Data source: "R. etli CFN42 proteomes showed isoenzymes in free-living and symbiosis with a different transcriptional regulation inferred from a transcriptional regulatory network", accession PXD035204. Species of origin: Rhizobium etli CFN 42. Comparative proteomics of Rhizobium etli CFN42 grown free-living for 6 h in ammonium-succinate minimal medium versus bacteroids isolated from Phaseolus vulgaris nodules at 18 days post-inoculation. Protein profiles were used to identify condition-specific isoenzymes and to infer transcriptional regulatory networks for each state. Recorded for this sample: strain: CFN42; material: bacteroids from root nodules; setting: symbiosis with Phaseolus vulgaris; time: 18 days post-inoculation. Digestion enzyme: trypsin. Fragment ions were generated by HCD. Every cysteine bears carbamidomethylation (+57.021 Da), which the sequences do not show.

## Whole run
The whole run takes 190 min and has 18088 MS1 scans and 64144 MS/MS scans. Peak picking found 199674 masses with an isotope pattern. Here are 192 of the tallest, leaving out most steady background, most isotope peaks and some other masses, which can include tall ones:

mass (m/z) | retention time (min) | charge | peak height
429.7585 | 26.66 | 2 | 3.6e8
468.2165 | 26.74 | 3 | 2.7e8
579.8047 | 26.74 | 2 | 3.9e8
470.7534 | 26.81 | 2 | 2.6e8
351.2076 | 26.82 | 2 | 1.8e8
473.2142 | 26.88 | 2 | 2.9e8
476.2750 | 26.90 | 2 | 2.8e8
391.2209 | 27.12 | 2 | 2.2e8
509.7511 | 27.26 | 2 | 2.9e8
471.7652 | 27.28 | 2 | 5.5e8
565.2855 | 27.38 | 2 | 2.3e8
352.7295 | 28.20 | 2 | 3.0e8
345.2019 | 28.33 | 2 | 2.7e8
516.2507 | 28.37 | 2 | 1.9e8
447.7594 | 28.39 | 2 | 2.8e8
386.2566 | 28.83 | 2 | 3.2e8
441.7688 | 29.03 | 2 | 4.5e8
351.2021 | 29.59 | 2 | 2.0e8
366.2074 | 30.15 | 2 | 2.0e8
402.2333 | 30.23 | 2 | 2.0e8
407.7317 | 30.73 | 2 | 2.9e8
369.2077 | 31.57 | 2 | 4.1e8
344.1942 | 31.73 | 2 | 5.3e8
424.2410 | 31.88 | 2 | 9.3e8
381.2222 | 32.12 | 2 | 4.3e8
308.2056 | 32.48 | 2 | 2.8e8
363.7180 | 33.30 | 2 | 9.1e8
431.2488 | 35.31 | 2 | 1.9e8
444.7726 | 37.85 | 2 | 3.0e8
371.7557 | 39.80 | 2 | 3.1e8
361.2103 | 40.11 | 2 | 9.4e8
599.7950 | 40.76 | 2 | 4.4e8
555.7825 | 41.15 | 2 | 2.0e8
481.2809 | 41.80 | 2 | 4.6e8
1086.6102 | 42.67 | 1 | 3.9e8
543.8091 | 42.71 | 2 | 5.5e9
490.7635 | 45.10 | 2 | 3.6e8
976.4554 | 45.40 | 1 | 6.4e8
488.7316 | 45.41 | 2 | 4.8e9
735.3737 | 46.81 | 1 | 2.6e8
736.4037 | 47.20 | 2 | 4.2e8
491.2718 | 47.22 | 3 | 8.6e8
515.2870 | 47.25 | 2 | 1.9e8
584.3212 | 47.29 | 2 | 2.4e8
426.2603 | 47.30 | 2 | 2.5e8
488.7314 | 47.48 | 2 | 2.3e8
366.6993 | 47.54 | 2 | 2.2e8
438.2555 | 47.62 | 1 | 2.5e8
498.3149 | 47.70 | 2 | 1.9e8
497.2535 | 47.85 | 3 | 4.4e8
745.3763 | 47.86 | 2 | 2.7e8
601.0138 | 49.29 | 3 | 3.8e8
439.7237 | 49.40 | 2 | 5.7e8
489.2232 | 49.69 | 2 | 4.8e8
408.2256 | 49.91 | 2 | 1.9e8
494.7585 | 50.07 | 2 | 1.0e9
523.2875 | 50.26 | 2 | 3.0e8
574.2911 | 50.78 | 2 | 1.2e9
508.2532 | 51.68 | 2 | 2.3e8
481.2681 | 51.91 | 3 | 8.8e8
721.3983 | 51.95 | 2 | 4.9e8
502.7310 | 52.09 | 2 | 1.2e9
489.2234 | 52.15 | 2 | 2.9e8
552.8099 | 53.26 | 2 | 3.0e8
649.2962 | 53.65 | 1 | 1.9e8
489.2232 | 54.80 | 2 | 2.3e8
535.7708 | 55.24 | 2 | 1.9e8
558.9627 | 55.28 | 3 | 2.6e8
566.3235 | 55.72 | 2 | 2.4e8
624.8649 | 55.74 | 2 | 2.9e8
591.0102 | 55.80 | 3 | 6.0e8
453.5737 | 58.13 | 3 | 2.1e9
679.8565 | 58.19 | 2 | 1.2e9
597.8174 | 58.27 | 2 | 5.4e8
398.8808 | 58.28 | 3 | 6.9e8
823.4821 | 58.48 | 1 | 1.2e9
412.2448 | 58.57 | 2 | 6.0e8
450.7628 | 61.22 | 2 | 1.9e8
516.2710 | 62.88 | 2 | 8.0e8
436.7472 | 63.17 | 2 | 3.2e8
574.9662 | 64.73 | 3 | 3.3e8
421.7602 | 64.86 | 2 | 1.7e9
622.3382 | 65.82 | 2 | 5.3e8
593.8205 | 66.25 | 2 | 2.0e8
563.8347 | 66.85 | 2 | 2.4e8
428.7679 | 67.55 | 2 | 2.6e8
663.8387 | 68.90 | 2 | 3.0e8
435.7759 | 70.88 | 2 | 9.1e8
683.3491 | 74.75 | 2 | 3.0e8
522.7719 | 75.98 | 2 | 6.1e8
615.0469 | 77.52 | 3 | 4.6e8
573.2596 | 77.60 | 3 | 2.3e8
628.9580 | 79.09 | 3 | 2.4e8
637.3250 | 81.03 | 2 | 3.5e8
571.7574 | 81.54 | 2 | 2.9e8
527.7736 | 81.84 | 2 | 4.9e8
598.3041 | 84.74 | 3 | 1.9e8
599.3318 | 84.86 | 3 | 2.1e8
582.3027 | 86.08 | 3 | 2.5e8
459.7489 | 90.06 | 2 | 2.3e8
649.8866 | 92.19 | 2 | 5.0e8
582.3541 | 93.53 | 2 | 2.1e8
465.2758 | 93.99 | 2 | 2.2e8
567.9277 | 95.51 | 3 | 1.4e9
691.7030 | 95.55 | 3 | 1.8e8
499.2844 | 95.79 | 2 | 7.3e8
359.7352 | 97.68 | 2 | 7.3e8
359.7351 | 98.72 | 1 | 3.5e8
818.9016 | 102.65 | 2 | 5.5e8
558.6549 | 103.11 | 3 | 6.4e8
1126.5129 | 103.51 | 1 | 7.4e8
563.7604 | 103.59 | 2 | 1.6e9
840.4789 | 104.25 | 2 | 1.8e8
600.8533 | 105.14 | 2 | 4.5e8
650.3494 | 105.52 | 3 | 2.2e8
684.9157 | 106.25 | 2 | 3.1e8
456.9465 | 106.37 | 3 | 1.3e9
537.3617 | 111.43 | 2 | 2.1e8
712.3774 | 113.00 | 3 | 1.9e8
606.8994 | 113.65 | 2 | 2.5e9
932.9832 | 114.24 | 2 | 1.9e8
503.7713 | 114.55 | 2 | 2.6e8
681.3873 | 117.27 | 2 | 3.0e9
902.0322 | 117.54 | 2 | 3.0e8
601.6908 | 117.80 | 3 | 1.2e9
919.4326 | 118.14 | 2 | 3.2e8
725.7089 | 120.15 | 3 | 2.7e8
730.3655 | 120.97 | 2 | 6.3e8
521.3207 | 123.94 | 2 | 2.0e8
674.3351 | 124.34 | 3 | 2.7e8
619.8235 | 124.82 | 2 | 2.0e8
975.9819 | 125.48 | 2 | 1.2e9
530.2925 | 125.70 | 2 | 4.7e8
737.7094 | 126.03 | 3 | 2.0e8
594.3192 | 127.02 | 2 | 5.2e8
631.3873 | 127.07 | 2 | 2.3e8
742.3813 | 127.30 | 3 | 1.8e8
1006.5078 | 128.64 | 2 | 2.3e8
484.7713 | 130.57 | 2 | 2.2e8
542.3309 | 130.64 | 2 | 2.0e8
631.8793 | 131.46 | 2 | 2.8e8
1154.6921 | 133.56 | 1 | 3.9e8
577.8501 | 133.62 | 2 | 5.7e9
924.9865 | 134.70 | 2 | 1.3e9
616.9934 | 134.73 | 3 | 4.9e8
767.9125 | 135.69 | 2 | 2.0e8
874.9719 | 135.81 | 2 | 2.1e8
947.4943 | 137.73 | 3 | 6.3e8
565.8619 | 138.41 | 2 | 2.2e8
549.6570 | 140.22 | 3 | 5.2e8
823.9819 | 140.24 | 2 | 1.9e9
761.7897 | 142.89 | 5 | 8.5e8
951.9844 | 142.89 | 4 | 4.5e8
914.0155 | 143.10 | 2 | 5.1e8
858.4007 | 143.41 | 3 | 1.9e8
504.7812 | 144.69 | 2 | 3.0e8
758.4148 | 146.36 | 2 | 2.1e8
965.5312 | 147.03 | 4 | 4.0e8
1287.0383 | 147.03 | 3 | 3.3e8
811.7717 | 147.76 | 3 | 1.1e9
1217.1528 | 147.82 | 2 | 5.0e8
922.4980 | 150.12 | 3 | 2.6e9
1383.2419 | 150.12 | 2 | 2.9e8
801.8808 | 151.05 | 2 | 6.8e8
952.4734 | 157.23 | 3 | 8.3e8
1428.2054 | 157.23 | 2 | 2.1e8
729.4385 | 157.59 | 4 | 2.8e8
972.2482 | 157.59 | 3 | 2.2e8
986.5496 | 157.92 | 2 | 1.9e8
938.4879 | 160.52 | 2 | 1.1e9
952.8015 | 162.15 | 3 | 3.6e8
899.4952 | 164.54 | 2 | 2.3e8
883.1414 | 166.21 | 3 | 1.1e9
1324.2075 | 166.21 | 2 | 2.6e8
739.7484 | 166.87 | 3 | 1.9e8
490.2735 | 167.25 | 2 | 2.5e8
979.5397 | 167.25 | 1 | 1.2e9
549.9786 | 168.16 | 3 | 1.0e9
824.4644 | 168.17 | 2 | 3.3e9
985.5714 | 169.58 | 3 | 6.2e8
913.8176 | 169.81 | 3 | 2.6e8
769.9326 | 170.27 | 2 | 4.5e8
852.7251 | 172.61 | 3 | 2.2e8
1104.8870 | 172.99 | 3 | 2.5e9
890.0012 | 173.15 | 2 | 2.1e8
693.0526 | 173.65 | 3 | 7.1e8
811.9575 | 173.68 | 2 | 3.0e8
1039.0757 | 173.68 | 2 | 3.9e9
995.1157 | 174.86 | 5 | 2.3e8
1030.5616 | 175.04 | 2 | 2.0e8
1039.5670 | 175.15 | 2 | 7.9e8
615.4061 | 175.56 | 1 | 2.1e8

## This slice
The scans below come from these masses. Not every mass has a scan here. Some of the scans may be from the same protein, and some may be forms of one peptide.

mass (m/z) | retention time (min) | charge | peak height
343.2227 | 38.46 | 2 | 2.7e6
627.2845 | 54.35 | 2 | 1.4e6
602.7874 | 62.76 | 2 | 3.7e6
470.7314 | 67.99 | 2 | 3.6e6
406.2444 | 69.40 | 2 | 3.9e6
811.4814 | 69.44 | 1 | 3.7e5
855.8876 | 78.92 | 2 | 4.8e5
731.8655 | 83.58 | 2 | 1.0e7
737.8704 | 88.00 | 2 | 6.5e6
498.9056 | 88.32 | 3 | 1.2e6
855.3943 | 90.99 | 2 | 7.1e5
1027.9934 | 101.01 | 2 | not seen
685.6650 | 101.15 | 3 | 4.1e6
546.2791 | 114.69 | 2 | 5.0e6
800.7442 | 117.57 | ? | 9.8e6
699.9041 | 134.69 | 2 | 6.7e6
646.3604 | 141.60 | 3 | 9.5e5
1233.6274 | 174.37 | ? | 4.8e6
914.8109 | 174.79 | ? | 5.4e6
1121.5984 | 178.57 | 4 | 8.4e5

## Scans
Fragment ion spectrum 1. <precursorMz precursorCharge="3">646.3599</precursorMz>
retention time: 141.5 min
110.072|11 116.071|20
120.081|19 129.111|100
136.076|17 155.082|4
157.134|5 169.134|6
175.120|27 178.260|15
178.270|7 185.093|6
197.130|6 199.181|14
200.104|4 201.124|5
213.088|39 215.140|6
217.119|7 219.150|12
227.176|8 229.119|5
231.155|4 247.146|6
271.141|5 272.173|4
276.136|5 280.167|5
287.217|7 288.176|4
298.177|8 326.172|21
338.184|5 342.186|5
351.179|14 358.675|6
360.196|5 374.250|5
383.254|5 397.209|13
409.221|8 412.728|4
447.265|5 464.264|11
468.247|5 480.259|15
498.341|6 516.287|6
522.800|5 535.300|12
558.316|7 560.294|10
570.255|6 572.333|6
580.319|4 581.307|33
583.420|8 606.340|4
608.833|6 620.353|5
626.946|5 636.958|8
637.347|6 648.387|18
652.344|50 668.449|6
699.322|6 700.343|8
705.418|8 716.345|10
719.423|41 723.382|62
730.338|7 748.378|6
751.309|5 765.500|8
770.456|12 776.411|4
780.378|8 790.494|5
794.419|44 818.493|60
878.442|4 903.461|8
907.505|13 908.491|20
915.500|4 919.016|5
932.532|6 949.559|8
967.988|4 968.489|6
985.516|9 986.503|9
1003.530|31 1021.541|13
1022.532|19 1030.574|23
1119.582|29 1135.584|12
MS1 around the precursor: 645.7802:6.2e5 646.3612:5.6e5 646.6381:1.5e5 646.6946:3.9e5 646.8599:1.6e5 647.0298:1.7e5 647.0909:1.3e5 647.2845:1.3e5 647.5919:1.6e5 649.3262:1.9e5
First choice: VNHIAIAVPDLAAATAAYR (confident, 99%)
Explained peaks:
110.072	immonium H
136.076	immonium Y
169.134	int. VP-CO
175.120	y1
185.093	int. PD-CO
197.130	int. VP
201.124	int. DL-CO
213.088	int. PD
229.119	int. DL
326.172	int. PDL
338.184	y2
351.179	b3
397.209	int. PDLA
409.221	y3
464.264	b4
468.247	int. PDLAA
480.259	y4
535.300	b5
560.294	y11(2+)
572.333	b11(2+)
581.307	y5
648.387	b6
652.344	y6
719.423	b7
723.382	y7
776.411	y8-H2O
790.494	a8
794.419	y8
818.493	b8
907.505	y9
1022.532	y10
1030.574	b10
1119.582	y11

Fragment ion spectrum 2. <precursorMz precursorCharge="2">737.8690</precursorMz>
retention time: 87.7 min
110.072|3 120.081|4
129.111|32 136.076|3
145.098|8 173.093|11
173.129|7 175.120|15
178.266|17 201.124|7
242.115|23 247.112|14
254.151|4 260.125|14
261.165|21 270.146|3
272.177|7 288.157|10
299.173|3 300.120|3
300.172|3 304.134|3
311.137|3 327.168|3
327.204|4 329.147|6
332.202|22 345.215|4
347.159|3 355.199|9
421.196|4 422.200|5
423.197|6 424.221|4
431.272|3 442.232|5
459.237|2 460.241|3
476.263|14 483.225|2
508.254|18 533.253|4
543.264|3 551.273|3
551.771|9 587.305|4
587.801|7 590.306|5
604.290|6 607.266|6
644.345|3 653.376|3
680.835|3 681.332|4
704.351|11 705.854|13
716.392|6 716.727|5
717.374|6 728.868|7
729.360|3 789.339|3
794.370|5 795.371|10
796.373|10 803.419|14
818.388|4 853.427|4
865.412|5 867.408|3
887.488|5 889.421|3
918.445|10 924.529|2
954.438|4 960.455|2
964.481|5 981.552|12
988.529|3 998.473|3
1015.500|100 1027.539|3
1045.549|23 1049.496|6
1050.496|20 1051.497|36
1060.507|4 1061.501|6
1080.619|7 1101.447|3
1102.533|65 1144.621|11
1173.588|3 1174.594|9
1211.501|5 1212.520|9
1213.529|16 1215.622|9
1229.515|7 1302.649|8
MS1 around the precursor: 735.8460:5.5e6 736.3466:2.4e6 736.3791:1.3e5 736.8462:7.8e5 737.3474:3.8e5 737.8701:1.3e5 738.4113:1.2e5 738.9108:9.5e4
First choice: TASISPDVNNPGFR (confident, 99%)
Explained peaks:
120.081	immonium F
145.098	a2
173.093	b2
173.129	int. SI-CO
175.120	y1
201.124	int. SI
242.115	b3-H2O
260.125	b3
270.146	int. SIS-H2O
288.157	int. SIS
300.120	int. SPD
329.147	int. DVN
355.199	b4-H2O
442.232	b5-H2O
459.237	y4-NH3
460.241	b5
476.263	y4
508.254	y9(2+)
551.771	y10(2+)
590.306	y5
704.351	y6
728.868	precursor-H2O(2+)
729.360	precursor-NH3(2+)
803.419	y7
918.445	y8
998.473	y9-NH3
1015.500	y9
1102.533	y10
1215.622	y11
1302.649	y12

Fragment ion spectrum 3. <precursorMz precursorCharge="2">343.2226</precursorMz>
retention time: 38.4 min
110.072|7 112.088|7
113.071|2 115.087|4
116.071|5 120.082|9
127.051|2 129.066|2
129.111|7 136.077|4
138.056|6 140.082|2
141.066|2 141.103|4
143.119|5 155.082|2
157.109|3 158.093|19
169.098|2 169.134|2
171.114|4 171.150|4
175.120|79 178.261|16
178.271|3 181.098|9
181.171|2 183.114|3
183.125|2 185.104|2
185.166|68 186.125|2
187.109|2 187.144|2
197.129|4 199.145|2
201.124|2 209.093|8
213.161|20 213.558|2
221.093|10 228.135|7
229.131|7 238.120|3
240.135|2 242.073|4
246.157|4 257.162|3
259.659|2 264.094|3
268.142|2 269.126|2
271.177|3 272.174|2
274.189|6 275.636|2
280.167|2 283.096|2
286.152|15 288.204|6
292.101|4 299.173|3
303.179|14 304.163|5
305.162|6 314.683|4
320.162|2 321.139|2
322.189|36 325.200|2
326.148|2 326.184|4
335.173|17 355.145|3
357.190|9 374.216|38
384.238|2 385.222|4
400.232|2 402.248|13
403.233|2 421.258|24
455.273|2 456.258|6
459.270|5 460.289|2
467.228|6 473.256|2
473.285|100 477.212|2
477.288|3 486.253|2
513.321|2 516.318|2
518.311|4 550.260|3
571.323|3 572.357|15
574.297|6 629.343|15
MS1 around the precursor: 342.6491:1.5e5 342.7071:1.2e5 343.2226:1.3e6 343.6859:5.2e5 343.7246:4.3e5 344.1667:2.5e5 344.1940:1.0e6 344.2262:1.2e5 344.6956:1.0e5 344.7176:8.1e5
First choice: LVVAGAR (fairly confident, 95%)
Explained peaks:
112.088	immonium R-NH3
129.066	int. AG
143.119	int. VA-CO
157.109	y1-H2O
158.093	y1-NH3
171.114	int. VA
171.150	int. VV-CO
175.120	y1
185.166	a2
199.145	int. VV
213.161	b2
228.135	int. VAG
229.131	y2-NH3
246.157	y2
286.152	y3-NH3
299.173	int. VAGA
303.179	y3
357.190	y4-NH3
374.216	y4
456.258	y5-NH3
473.285	y5
572.357	y6

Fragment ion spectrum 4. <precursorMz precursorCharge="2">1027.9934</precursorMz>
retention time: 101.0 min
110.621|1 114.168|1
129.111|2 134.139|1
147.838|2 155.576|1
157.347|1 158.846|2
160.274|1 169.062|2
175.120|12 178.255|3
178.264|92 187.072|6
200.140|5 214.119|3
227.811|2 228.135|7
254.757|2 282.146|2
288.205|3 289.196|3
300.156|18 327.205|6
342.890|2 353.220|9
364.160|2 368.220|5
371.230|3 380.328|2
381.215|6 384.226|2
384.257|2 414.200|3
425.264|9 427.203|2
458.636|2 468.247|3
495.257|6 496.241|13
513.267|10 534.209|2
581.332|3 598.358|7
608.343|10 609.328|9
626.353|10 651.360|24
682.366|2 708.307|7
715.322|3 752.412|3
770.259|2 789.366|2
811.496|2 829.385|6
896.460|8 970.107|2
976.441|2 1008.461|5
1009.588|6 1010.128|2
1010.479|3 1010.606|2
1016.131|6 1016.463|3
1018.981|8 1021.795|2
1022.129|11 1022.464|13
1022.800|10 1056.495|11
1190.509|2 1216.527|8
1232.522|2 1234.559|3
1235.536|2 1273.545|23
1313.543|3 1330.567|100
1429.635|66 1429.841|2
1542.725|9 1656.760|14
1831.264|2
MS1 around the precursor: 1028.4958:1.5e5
First choice: EGLVNIVGGCCGSTPEHIR (confident, 99%)
Explained peaks:
169.062	b2-H2O
175.120	y1
187.072	b2
200.140	int. NI-CO
214.119	int. VN
228.135	int. NI
282.146	b3-H2O
288.205	y2
300.156	b3
327.205	int. LVN
364.160	int. PEH
381.215	b4-H2O
384.226	int. GLVN
425.264	y3
495.257	b5-H2O
496.241	b5-NH3
513.267	b5
598.358	a6
608.343	b6-H2O
609.328	b6-NH3
626.353	b6
651.360	y5
715.322	y13(2+)
752.412	y6
896.460	y8
1018.981	precursor-H2O(2+)
1056.495	y9
1273.545	y11
1313.543	y12-NH3
1330.567	y12
1429.635	y13
1542.725	y14
1656.760	y15

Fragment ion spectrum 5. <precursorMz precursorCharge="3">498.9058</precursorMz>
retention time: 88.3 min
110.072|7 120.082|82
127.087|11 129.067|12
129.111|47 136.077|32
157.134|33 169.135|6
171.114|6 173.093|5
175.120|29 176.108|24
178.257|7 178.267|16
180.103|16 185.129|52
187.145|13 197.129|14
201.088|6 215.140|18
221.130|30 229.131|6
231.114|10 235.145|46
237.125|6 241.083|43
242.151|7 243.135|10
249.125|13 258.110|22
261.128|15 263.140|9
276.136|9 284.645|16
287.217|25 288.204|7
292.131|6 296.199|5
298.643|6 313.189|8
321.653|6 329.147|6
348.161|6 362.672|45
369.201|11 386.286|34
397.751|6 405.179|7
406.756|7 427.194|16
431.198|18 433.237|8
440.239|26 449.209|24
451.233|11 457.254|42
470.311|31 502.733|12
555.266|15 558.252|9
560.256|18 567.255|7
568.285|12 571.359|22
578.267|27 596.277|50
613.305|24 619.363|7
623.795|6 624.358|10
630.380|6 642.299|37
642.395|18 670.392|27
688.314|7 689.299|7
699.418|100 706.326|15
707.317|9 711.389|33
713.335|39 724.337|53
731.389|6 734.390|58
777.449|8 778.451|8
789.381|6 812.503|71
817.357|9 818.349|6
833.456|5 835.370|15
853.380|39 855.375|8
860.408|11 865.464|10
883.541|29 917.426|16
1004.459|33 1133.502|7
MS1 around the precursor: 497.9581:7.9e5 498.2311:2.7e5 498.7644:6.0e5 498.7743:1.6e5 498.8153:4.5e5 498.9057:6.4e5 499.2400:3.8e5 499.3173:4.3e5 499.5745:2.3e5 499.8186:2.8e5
First choice: FTLESGFASDAGHR (confident, 99%)
Explained peaks:
110.072	immonium H
120.082	immonium F
175.120	y1
221.130	a2
231.114	b2-H2O
249.125	b2
276.136	int. GFA
292.131	int. SGF
321.653	y6(2+)
369.201	y3
440.239	y4
502.733	y10(2+)
555.266	y5
558.252	y11-H2O(2+)
567.255	y11(2+)
623.795	y12(2+)
642.299	y6
713.335	y7
860.408	y8
917.426	y9
1004.459	y10
1133.502	y11

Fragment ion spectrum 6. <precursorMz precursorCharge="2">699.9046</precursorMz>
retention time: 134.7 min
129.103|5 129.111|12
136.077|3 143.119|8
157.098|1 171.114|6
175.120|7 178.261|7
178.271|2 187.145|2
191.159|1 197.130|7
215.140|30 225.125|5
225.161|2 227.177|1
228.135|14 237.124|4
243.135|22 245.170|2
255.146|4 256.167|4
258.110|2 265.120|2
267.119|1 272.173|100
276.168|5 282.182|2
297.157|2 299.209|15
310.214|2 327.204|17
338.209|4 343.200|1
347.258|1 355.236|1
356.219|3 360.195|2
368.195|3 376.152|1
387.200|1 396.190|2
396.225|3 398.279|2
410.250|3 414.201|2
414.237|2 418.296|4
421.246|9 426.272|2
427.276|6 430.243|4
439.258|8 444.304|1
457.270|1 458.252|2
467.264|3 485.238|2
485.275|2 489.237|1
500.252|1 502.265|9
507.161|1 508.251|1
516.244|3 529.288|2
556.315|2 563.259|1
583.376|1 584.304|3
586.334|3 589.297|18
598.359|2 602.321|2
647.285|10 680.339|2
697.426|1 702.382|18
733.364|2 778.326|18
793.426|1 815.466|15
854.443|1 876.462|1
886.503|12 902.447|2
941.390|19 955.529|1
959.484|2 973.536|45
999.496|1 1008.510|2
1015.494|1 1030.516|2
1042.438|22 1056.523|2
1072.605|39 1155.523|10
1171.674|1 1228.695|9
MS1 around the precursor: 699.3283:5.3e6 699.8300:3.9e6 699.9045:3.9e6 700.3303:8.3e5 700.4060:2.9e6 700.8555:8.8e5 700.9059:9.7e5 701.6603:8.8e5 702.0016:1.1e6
First choice: AVGVVSALLSPETR (confident, 99%)
Explained peaks:
143.119	a2
171.114	b2
175.120	y1
228.135	b3
256.167	int. VGV
276.168	y2
299.209	a4
327.204	b4
343.200	int. GVVS
355.236	int. VGVV
387.200	y3-H2O
398.279	a5
426.272	b5
485.238	y4-NH3
502.265	y4
589.297	y5
697.426	b8
702.382	y6
815.466	y7
886.503	y8
955.529	y9-H2O
973.536	y9
1072.605	y10
1171.674	y11
1228.695	y12
Likely interfering peptide: ELLTYMMEDPR (2+, m/z 699.33): b2 243.135, y2 272.173, b3 356.219, b4 457.270, y4 516.244, y5 647.285, y6 778.326, y7 941.390, y8 1042.438, y9 1155.523

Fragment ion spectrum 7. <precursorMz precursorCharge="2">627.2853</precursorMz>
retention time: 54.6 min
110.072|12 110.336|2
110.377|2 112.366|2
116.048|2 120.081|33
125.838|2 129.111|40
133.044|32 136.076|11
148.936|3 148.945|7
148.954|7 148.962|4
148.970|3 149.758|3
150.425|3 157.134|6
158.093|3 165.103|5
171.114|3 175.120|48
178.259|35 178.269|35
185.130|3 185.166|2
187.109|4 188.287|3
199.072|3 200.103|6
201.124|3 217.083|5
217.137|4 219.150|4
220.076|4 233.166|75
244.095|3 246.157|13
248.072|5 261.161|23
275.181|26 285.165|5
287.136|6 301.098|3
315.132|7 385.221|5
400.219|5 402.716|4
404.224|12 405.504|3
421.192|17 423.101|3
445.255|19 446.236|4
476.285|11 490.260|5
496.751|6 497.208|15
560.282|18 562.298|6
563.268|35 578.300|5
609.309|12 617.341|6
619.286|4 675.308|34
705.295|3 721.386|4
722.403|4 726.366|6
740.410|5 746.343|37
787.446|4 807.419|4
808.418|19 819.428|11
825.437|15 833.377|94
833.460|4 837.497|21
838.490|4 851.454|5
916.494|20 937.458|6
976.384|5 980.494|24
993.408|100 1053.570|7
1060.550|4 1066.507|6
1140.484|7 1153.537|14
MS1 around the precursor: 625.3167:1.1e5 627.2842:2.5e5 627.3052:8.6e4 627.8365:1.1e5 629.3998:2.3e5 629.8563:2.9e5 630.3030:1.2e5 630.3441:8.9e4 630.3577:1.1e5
First choice: LFCSADDAQAR (confident, 99%)
Explained peaks:
120.081	immonium F
133.044	immonium C(cam)
158.093	y1-NH3
175.120	y1
200.103	int. AQ
220.076	int. CS-CO
233.166	a2
246.157	y2
248.072	int. CS
261.161	b2
315.132	int. DAQ
421.192	b3
445.255	y4
497.208	y9(2+)
560.282	y5
675.308	y6
746.343	y7
833.377	y8
976.384	y9-NH3
993.408	y9
1140.484	y10

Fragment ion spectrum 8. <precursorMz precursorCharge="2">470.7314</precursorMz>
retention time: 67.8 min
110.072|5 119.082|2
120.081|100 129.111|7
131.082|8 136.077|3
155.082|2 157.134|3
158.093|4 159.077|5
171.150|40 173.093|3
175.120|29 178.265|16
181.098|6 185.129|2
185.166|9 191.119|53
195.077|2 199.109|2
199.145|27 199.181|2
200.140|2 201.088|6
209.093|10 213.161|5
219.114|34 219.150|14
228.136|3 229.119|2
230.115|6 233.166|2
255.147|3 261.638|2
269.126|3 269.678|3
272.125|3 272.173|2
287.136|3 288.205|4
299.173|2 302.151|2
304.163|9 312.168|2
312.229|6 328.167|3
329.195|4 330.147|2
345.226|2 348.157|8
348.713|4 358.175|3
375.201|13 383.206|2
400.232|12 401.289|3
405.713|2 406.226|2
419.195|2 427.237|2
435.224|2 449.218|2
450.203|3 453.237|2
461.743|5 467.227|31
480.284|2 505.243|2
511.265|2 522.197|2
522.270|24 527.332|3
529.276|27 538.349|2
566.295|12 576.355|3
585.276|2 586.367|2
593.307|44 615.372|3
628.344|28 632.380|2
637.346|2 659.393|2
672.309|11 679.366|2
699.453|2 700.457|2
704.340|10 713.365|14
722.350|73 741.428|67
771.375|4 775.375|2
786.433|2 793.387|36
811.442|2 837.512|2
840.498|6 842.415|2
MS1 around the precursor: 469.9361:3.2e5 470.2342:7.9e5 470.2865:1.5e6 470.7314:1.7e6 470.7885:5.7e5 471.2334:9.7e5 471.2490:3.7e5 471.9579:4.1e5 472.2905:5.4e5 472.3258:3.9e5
First choice: FAEAFAER (confident, 99%)
Explained peaks:
120.081	immonium F
158.093	y1-NH3
173.093	int. AE-CO
175.120	y1
191.119	a2
201.088	int. AE
219.114	b2
261.638	y4(2+)
272.125	int. AEA
287.136	y2-NH3
304.163	y2
330.147	b3-H2O
348.157	b3
358.175	y3-NH3
375.201	y3
419.195	b4
505.243	y4-NH3
522.270	y4
593.307	y5
704.340	y6-H2O
722.350	y6
775.375	y7-H2O
793.387	y7
Likely interfering peptide: VVLVEAGPR (2+, m/z 470.29): b2 199.145, y2 272.173, b3 312.229, y3 329.195, y4 400.232, y5 529.276, y6 628.344, y7 741.428, y8 840.498

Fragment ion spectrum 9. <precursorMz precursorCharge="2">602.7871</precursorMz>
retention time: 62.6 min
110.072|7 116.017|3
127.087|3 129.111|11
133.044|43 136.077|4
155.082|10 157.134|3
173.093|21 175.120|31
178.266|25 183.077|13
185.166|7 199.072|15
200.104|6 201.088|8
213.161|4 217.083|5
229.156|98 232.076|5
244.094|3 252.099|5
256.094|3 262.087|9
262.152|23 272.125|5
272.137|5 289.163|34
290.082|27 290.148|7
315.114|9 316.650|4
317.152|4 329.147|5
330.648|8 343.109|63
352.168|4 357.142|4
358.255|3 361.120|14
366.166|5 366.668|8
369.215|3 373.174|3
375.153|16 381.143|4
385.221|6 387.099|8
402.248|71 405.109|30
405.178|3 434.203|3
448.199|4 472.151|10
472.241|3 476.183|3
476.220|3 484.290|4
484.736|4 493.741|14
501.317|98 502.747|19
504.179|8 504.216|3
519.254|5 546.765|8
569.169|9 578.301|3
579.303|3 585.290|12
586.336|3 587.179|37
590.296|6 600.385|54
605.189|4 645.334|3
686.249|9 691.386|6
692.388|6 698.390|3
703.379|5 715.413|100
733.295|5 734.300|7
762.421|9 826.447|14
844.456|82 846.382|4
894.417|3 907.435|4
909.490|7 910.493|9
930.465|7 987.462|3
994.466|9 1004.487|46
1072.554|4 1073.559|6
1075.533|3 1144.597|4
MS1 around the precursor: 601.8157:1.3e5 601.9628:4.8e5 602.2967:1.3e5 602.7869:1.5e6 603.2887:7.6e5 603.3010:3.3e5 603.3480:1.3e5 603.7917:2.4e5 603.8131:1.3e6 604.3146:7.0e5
First choice: EACEDVVLNR (confident, 99%)
Explained peaks:
133.044	immonium C(cam)
173.093	a2
175.120	y1
183.077	b2-H2O
185.166	int. VL-CO
201.088	b2
213.161	int. VL
232.076	int. AC
262.087	int. CE-CO
272.137	y2-NH3
289.163	y2
290.082	int. CE
343.109	b3-H2O
361.120	b3
385.221	y3-NH3
387.099	int. CED-H2O
402.248	y3
405.109	int. CED
472.151	b4-H2O
484.290	y4-NH3
493.741	y8-H2O(2+)
501.317	y4
502.747	y8(2+)
504.179	int. CEDV
587.179	b5-H2O
600.385	y5
605.189	b5
686.249	b6-H2O
698.390	y6-NH3
715.413	y6
826.447	y7-H2O
844.456	y7
987.462	y8-NH3
1004.487	y8
1075.533	y9

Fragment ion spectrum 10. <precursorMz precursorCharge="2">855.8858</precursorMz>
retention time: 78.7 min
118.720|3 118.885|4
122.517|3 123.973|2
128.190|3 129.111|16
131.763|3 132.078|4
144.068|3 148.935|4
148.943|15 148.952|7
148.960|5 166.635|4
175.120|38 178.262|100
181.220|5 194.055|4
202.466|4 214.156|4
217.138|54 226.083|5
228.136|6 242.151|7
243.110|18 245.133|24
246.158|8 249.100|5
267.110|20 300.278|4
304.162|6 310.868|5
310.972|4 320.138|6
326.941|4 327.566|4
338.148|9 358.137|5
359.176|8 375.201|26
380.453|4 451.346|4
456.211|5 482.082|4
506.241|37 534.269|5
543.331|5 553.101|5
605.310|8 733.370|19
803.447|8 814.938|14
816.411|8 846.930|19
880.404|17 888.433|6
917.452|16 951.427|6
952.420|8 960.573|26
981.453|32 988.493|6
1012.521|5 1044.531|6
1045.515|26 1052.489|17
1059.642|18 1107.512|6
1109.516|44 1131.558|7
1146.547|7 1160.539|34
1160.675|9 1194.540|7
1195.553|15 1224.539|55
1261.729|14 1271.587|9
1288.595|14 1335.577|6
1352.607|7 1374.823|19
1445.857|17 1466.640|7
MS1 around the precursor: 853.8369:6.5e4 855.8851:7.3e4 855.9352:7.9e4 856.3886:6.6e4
First choice: MLNQN[Deamidated]GATM[Oxidation]QVMAER (confident, 99%)
Explained peaks:
175.120	y1
217.138	a2
245.133	b2
304.162	y2
358.137	int. NQN[Deamidated]
359.176	b3
375.201	y3
506.241	y4
605.310	y5
733.370	y6
816.411	y7-CH4SO
880.404	y7
917.452	y8-CH4SO
981.453	y8
988.493	y9-CH4SO
1045.515	y10-CH4SO
1052.489	y9
1109.516	y10
1160.539	y11-CH4SO
1224.539	y11
1288.595	y12-CH4SO
1335.577	y12-NH3
1352.607	y12
1466.640	y13

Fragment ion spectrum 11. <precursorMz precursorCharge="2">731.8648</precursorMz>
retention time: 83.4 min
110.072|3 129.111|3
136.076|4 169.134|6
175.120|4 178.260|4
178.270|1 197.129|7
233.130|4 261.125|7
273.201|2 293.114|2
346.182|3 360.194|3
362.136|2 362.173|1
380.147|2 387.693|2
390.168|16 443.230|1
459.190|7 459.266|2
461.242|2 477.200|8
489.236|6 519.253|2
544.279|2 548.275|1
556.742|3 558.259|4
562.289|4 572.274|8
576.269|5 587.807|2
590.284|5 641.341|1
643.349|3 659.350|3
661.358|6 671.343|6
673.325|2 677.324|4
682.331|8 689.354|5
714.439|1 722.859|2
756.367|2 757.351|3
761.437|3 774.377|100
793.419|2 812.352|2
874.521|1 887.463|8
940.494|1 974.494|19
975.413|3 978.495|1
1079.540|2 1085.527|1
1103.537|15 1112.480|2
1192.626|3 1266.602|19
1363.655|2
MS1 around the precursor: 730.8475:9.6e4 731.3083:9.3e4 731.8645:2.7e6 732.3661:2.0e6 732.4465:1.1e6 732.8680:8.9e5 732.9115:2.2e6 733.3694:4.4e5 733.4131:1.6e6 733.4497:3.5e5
First choice: VPYESIPGTAASRD (confident, 99%)
Explained peaks:
136.076	immonium Y
169.134	a2
197.129	b2
233.130	int. PY-CO
261.125	int. PY
293.114	int. YE
360.194	b3
362.136	int. YES-H2O
380.147	int. YES
387.693	y8(2+)
390.168	int. PYE
461.242	a4
477.200	int. PYES
489.236	b4
519.253	y5
548.275	a5
558.259	b5-H2O
576.269	b5
590.284	int. PYESI
661.358	a6
671.343	b6-H2O
673.325	y13-H2O(2+)
677.324	y7
682.331	y13(2+)
689.354	b6
722.859	precursor-H2O(2+)
756.367	y8-H2O
757.351	y8-NH3
774.377	y8
887.463	y9
974.494	y10
1085.527	y11-H2O
1103.537	y11
1266.602	y12
1363.655	y13

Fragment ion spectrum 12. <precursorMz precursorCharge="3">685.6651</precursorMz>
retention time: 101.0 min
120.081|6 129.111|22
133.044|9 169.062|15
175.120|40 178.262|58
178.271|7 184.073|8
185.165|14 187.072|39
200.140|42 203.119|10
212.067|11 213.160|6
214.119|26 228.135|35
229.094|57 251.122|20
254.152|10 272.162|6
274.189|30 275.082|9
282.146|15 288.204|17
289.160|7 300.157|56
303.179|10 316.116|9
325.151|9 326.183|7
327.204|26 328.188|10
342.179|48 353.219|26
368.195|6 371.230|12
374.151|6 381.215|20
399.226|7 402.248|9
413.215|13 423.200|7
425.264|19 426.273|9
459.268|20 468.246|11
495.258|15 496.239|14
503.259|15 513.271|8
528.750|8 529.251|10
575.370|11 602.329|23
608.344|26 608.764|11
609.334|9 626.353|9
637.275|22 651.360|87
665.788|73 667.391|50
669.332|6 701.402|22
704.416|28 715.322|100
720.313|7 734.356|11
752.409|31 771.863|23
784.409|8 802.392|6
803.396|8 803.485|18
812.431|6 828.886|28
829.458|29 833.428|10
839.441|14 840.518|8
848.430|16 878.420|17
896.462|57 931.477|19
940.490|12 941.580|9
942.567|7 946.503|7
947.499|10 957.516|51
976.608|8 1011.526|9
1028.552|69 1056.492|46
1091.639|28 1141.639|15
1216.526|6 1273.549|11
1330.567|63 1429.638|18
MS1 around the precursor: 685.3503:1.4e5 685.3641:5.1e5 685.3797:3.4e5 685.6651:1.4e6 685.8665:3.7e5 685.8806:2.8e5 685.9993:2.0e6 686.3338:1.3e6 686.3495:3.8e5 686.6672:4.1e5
The same neutral mass as scan 4, at another charge and at about the same time. Shared peaks include scan 4's y5, y6, y8, y9, y11, y12, y13 and y13(2+).
First choice: EGLVNIVGGCCGSTPEHIR (confident, 99%)
Explained peaks:
133.044	immonium C(cam)
169.062	b2-H2O
175.120	y1
185.165	int. LV-CO
187.072	b2
200.140	int. NI-CO
213.160	int. LV
214.119	int. VN
228.135	int. NI
272.162	a3
275.082	int. GGC
282.146	b3-H2O
288.204	y2
300.157	b3
326.183	y5(2+)
327.204	int. LVN
368.195	y6-NH3(2+)
371.230	a4
374.151	int. VGGC
381.215	b4-H2O
399.226	b4
425.264	y3
426.273	int. VNIV
495.258	b5-H2O
496.239	b5-NH3
513.271	b5
528.750	y9(2+)
529.251	y9(2+) M+1
608.344	b6-H2O
608.764	y10(2+)
626.353	b6
637.275	y11(2+)
651.360	y5
665.788	y12(2+)
715.322	y13(2+)
752.409	y6
771.863	y14(2+)
828.886	y15(2+)
839.441	y7
878.420	y16(2+)
896.462	y8
1056.492	y9
1273.549	y11
1330.567	y12
1429.638	y13

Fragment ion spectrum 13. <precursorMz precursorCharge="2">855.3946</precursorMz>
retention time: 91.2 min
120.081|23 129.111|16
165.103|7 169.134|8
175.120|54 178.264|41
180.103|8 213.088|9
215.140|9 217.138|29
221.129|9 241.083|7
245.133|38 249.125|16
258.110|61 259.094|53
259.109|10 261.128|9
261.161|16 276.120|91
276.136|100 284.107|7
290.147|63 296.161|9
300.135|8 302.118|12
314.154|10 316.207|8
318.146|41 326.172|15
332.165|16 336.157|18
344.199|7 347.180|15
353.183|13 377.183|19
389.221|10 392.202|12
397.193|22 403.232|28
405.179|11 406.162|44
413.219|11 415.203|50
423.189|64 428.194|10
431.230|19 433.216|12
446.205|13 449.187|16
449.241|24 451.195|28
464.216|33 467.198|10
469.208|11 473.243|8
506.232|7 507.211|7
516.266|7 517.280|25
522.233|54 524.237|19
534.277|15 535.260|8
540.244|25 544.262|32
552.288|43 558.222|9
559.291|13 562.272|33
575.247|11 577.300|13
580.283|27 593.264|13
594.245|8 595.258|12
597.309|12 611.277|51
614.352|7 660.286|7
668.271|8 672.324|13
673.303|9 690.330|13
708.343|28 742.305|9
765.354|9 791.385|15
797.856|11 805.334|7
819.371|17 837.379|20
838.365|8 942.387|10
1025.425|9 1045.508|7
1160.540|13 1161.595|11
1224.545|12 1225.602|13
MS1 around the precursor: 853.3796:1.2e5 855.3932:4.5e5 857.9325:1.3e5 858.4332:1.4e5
First choice: unknown

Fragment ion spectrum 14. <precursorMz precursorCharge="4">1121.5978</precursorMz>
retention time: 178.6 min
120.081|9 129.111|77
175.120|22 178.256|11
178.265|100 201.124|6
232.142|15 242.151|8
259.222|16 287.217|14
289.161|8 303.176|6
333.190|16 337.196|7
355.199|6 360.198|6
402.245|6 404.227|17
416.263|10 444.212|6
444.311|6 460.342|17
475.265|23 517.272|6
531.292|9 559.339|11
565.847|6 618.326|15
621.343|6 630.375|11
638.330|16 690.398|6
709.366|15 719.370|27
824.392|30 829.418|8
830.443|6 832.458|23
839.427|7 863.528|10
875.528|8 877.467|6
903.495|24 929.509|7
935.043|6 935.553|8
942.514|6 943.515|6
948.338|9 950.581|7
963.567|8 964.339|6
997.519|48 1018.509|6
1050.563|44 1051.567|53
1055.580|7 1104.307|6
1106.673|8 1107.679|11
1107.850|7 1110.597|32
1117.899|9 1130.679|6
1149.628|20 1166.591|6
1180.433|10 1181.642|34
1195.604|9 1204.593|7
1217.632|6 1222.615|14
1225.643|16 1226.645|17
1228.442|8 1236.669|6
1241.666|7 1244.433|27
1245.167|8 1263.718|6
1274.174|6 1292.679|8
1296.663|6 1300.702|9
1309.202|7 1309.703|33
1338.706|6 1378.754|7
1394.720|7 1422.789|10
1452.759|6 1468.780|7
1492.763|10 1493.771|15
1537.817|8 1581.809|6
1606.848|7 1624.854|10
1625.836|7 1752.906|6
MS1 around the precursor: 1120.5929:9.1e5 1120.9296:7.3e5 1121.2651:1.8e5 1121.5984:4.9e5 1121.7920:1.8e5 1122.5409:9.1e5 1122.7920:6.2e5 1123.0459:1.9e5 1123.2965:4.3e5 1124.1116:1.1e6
First choice: unidentified

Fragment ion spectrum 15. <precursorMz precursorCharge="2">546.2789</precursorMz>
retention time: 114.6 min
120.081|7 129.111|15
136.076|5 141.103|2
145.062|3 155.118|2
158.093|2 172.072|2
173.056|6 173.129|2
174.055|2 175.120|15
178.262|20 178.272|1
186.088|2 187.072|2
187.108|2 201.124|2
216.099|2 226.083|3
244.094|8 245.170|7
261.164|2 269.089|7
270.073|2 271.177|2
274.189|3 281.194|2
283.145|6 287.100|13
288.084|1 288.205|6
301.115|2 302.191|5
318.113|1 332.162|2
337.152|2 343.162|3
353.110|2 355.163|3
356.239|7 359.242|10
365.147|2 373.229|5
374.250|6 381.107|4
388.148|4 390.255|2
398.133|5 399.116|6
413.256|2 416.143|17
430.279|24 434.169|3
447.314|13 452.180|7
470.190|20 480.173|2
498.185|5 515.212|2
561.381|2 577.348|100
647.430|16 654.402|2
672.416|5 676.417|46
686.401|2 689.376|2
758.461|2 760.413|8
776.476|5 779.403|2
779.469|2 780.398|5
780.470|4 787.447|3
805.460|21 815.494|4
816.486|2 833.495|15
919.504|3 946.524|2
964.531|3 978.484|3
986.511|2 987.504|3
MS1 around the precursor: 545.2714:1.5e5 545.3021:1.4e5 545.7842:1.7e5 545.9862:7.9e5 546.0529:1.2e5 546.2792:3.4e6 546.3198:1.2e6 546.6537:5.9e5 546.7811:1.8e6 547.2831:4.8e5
First choice: DGNEVFAALR (confident, 99%)
Explained peaks:
120.081	immonium F
145.062	a2
158.093	y1-NH3
172.072	int. GN
173.056	b2
175.120	y1
216.099	int. NE-CO
226.083	int. NE-H2O
244.094	int. NE
269.089	b3-H2O
270.073	b3-NH3
271.177	y2-NH3
287.100	b3
288.205	y2
301.115	int. GNE
343.162	int. NEV
359.242	y3
388.148	a4
398.133	b4-H2O
399.116	b4-NH3
413.256	y4-NH3
416.143	b4
430.279	y4
498.185	b5-NH3
515.212	b5
577.348	y5
676.417	y6
787.447	y7-H2O
805.460	y7
919.504	y8

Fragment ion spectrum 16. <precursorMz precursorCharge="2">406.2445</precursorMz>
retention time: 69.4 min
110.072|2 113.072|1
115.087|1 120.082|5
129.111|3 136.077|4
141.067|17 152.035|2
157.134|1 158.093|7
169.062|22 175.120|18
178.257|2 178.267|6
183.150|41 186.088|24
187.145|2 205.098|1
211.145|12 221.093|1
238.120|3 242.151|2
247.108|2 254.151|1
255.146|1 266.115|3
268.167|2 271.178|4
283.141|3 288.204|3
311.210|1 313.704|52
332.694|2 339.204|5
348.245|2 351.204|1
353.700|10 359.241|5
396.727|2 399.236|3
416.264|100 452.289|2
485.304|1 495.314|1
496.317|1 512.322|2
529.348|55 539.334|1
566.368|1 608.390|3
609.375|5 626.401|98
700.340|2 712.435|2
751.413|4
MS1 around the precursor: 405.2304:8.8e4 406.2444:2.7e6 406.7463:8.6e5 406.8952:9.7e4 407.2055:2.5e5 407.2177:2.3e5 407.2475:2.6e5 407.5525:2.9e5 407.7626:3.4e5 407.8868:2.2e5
First choice: ANPLGALR (confident, 99%)
Explained peaks:
158.093	a2
169.062	b2-NH3
175.120	y1
183.150	int. PL-CO
186.088	b2
211.145	int. PL
242.151	int. LGA
255.146	a3
266.115	b3-NH3
268.167	int. PLG
271.178	y2-NH3
283.141	b3
288.204	y2
313.704	y6(2+)
339.204	int. PLGA
359.241	y3
399.236	y4-NH3
416.264	y4
452.289	int. PLGAL
512.322	y5-NH3
529.348	y5
609.375	y6-NH3
626.401	y6

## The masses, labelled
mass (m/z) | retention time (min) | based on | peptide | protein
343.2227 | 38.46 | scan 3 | LVVAGAR | methylmalonyl-CoA epimerase (Q2K9R6)
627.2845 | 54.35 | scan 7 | LFCSADDAQAR | Hypothetical conserved protein (Q2KC14)
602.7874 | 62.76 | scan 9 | EACEDVVLNR | metH
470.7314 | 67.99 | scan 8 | FAEAFAER | metH
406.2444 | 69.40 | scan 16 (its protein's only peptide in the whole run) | ANPLGALR | Probable transporter, permease protein (Q2K606) (rests on one peptide)
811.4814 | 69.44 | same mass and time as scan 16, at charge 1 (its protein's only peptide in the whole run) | ANPLGALR | Probable transporter, permease protein (Q2K606) (rests on one peptide)
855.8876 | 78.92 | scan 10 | MLNQN[Deamidated]GATM[Oxidation]QVMAER | rimP
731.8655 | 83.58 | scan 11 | VPYESIPGTAASRD | Outer membrane lipoproteins carrier protein (Q2K370)
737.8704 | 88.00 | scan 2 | TASISPDVNNPGFR | metH
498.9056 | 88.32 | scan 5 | FTLESGFASDAGHR | Hypothetical conserved protein (Q2KC14)
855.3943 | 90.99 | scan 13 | no label | -
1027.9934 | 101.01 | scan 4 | EGLVNIVGGCCGSTPEHIR | metH
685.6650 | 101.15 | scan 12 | EGLVNIVGGCCGSTPEHIR | metH
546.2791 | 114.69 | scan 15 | DGNEVFAALR | metH
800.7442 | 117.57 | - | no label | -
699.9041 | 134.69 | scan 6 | AVGVVSALLSPETR | metH
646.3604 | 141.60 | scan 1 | VNHIAIAVPDLAAATAAYR | methylmalonyl-CoA epimerase (Q2K9R6)
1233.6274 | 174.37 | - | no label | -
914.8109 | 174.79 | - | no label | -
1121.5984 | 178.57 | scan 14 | no label | -

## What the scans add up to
- Scans 1 and 3: 2 peptides of methylmalonyl-CoA epimerase (RHE_CH01622, Q2K9R6). These scans cover residues 5-23 and 94-100 of its 134 residues.
- Scans 2, 4, 6, 8, 9, 12 and 15: 6 peptides of Methionine synthase (metH, Q2K667). These scans cover residues 28-37, 166-179, 328-346, 641-650, 895-908 and 1129-1136 of its 1271 residues.
- Scans 5 and 7: 2 peptides of Hypothetical conserved protein (RHE_CH00811, Q2KC14). These scans cover residues 24-48 of its 146 residues.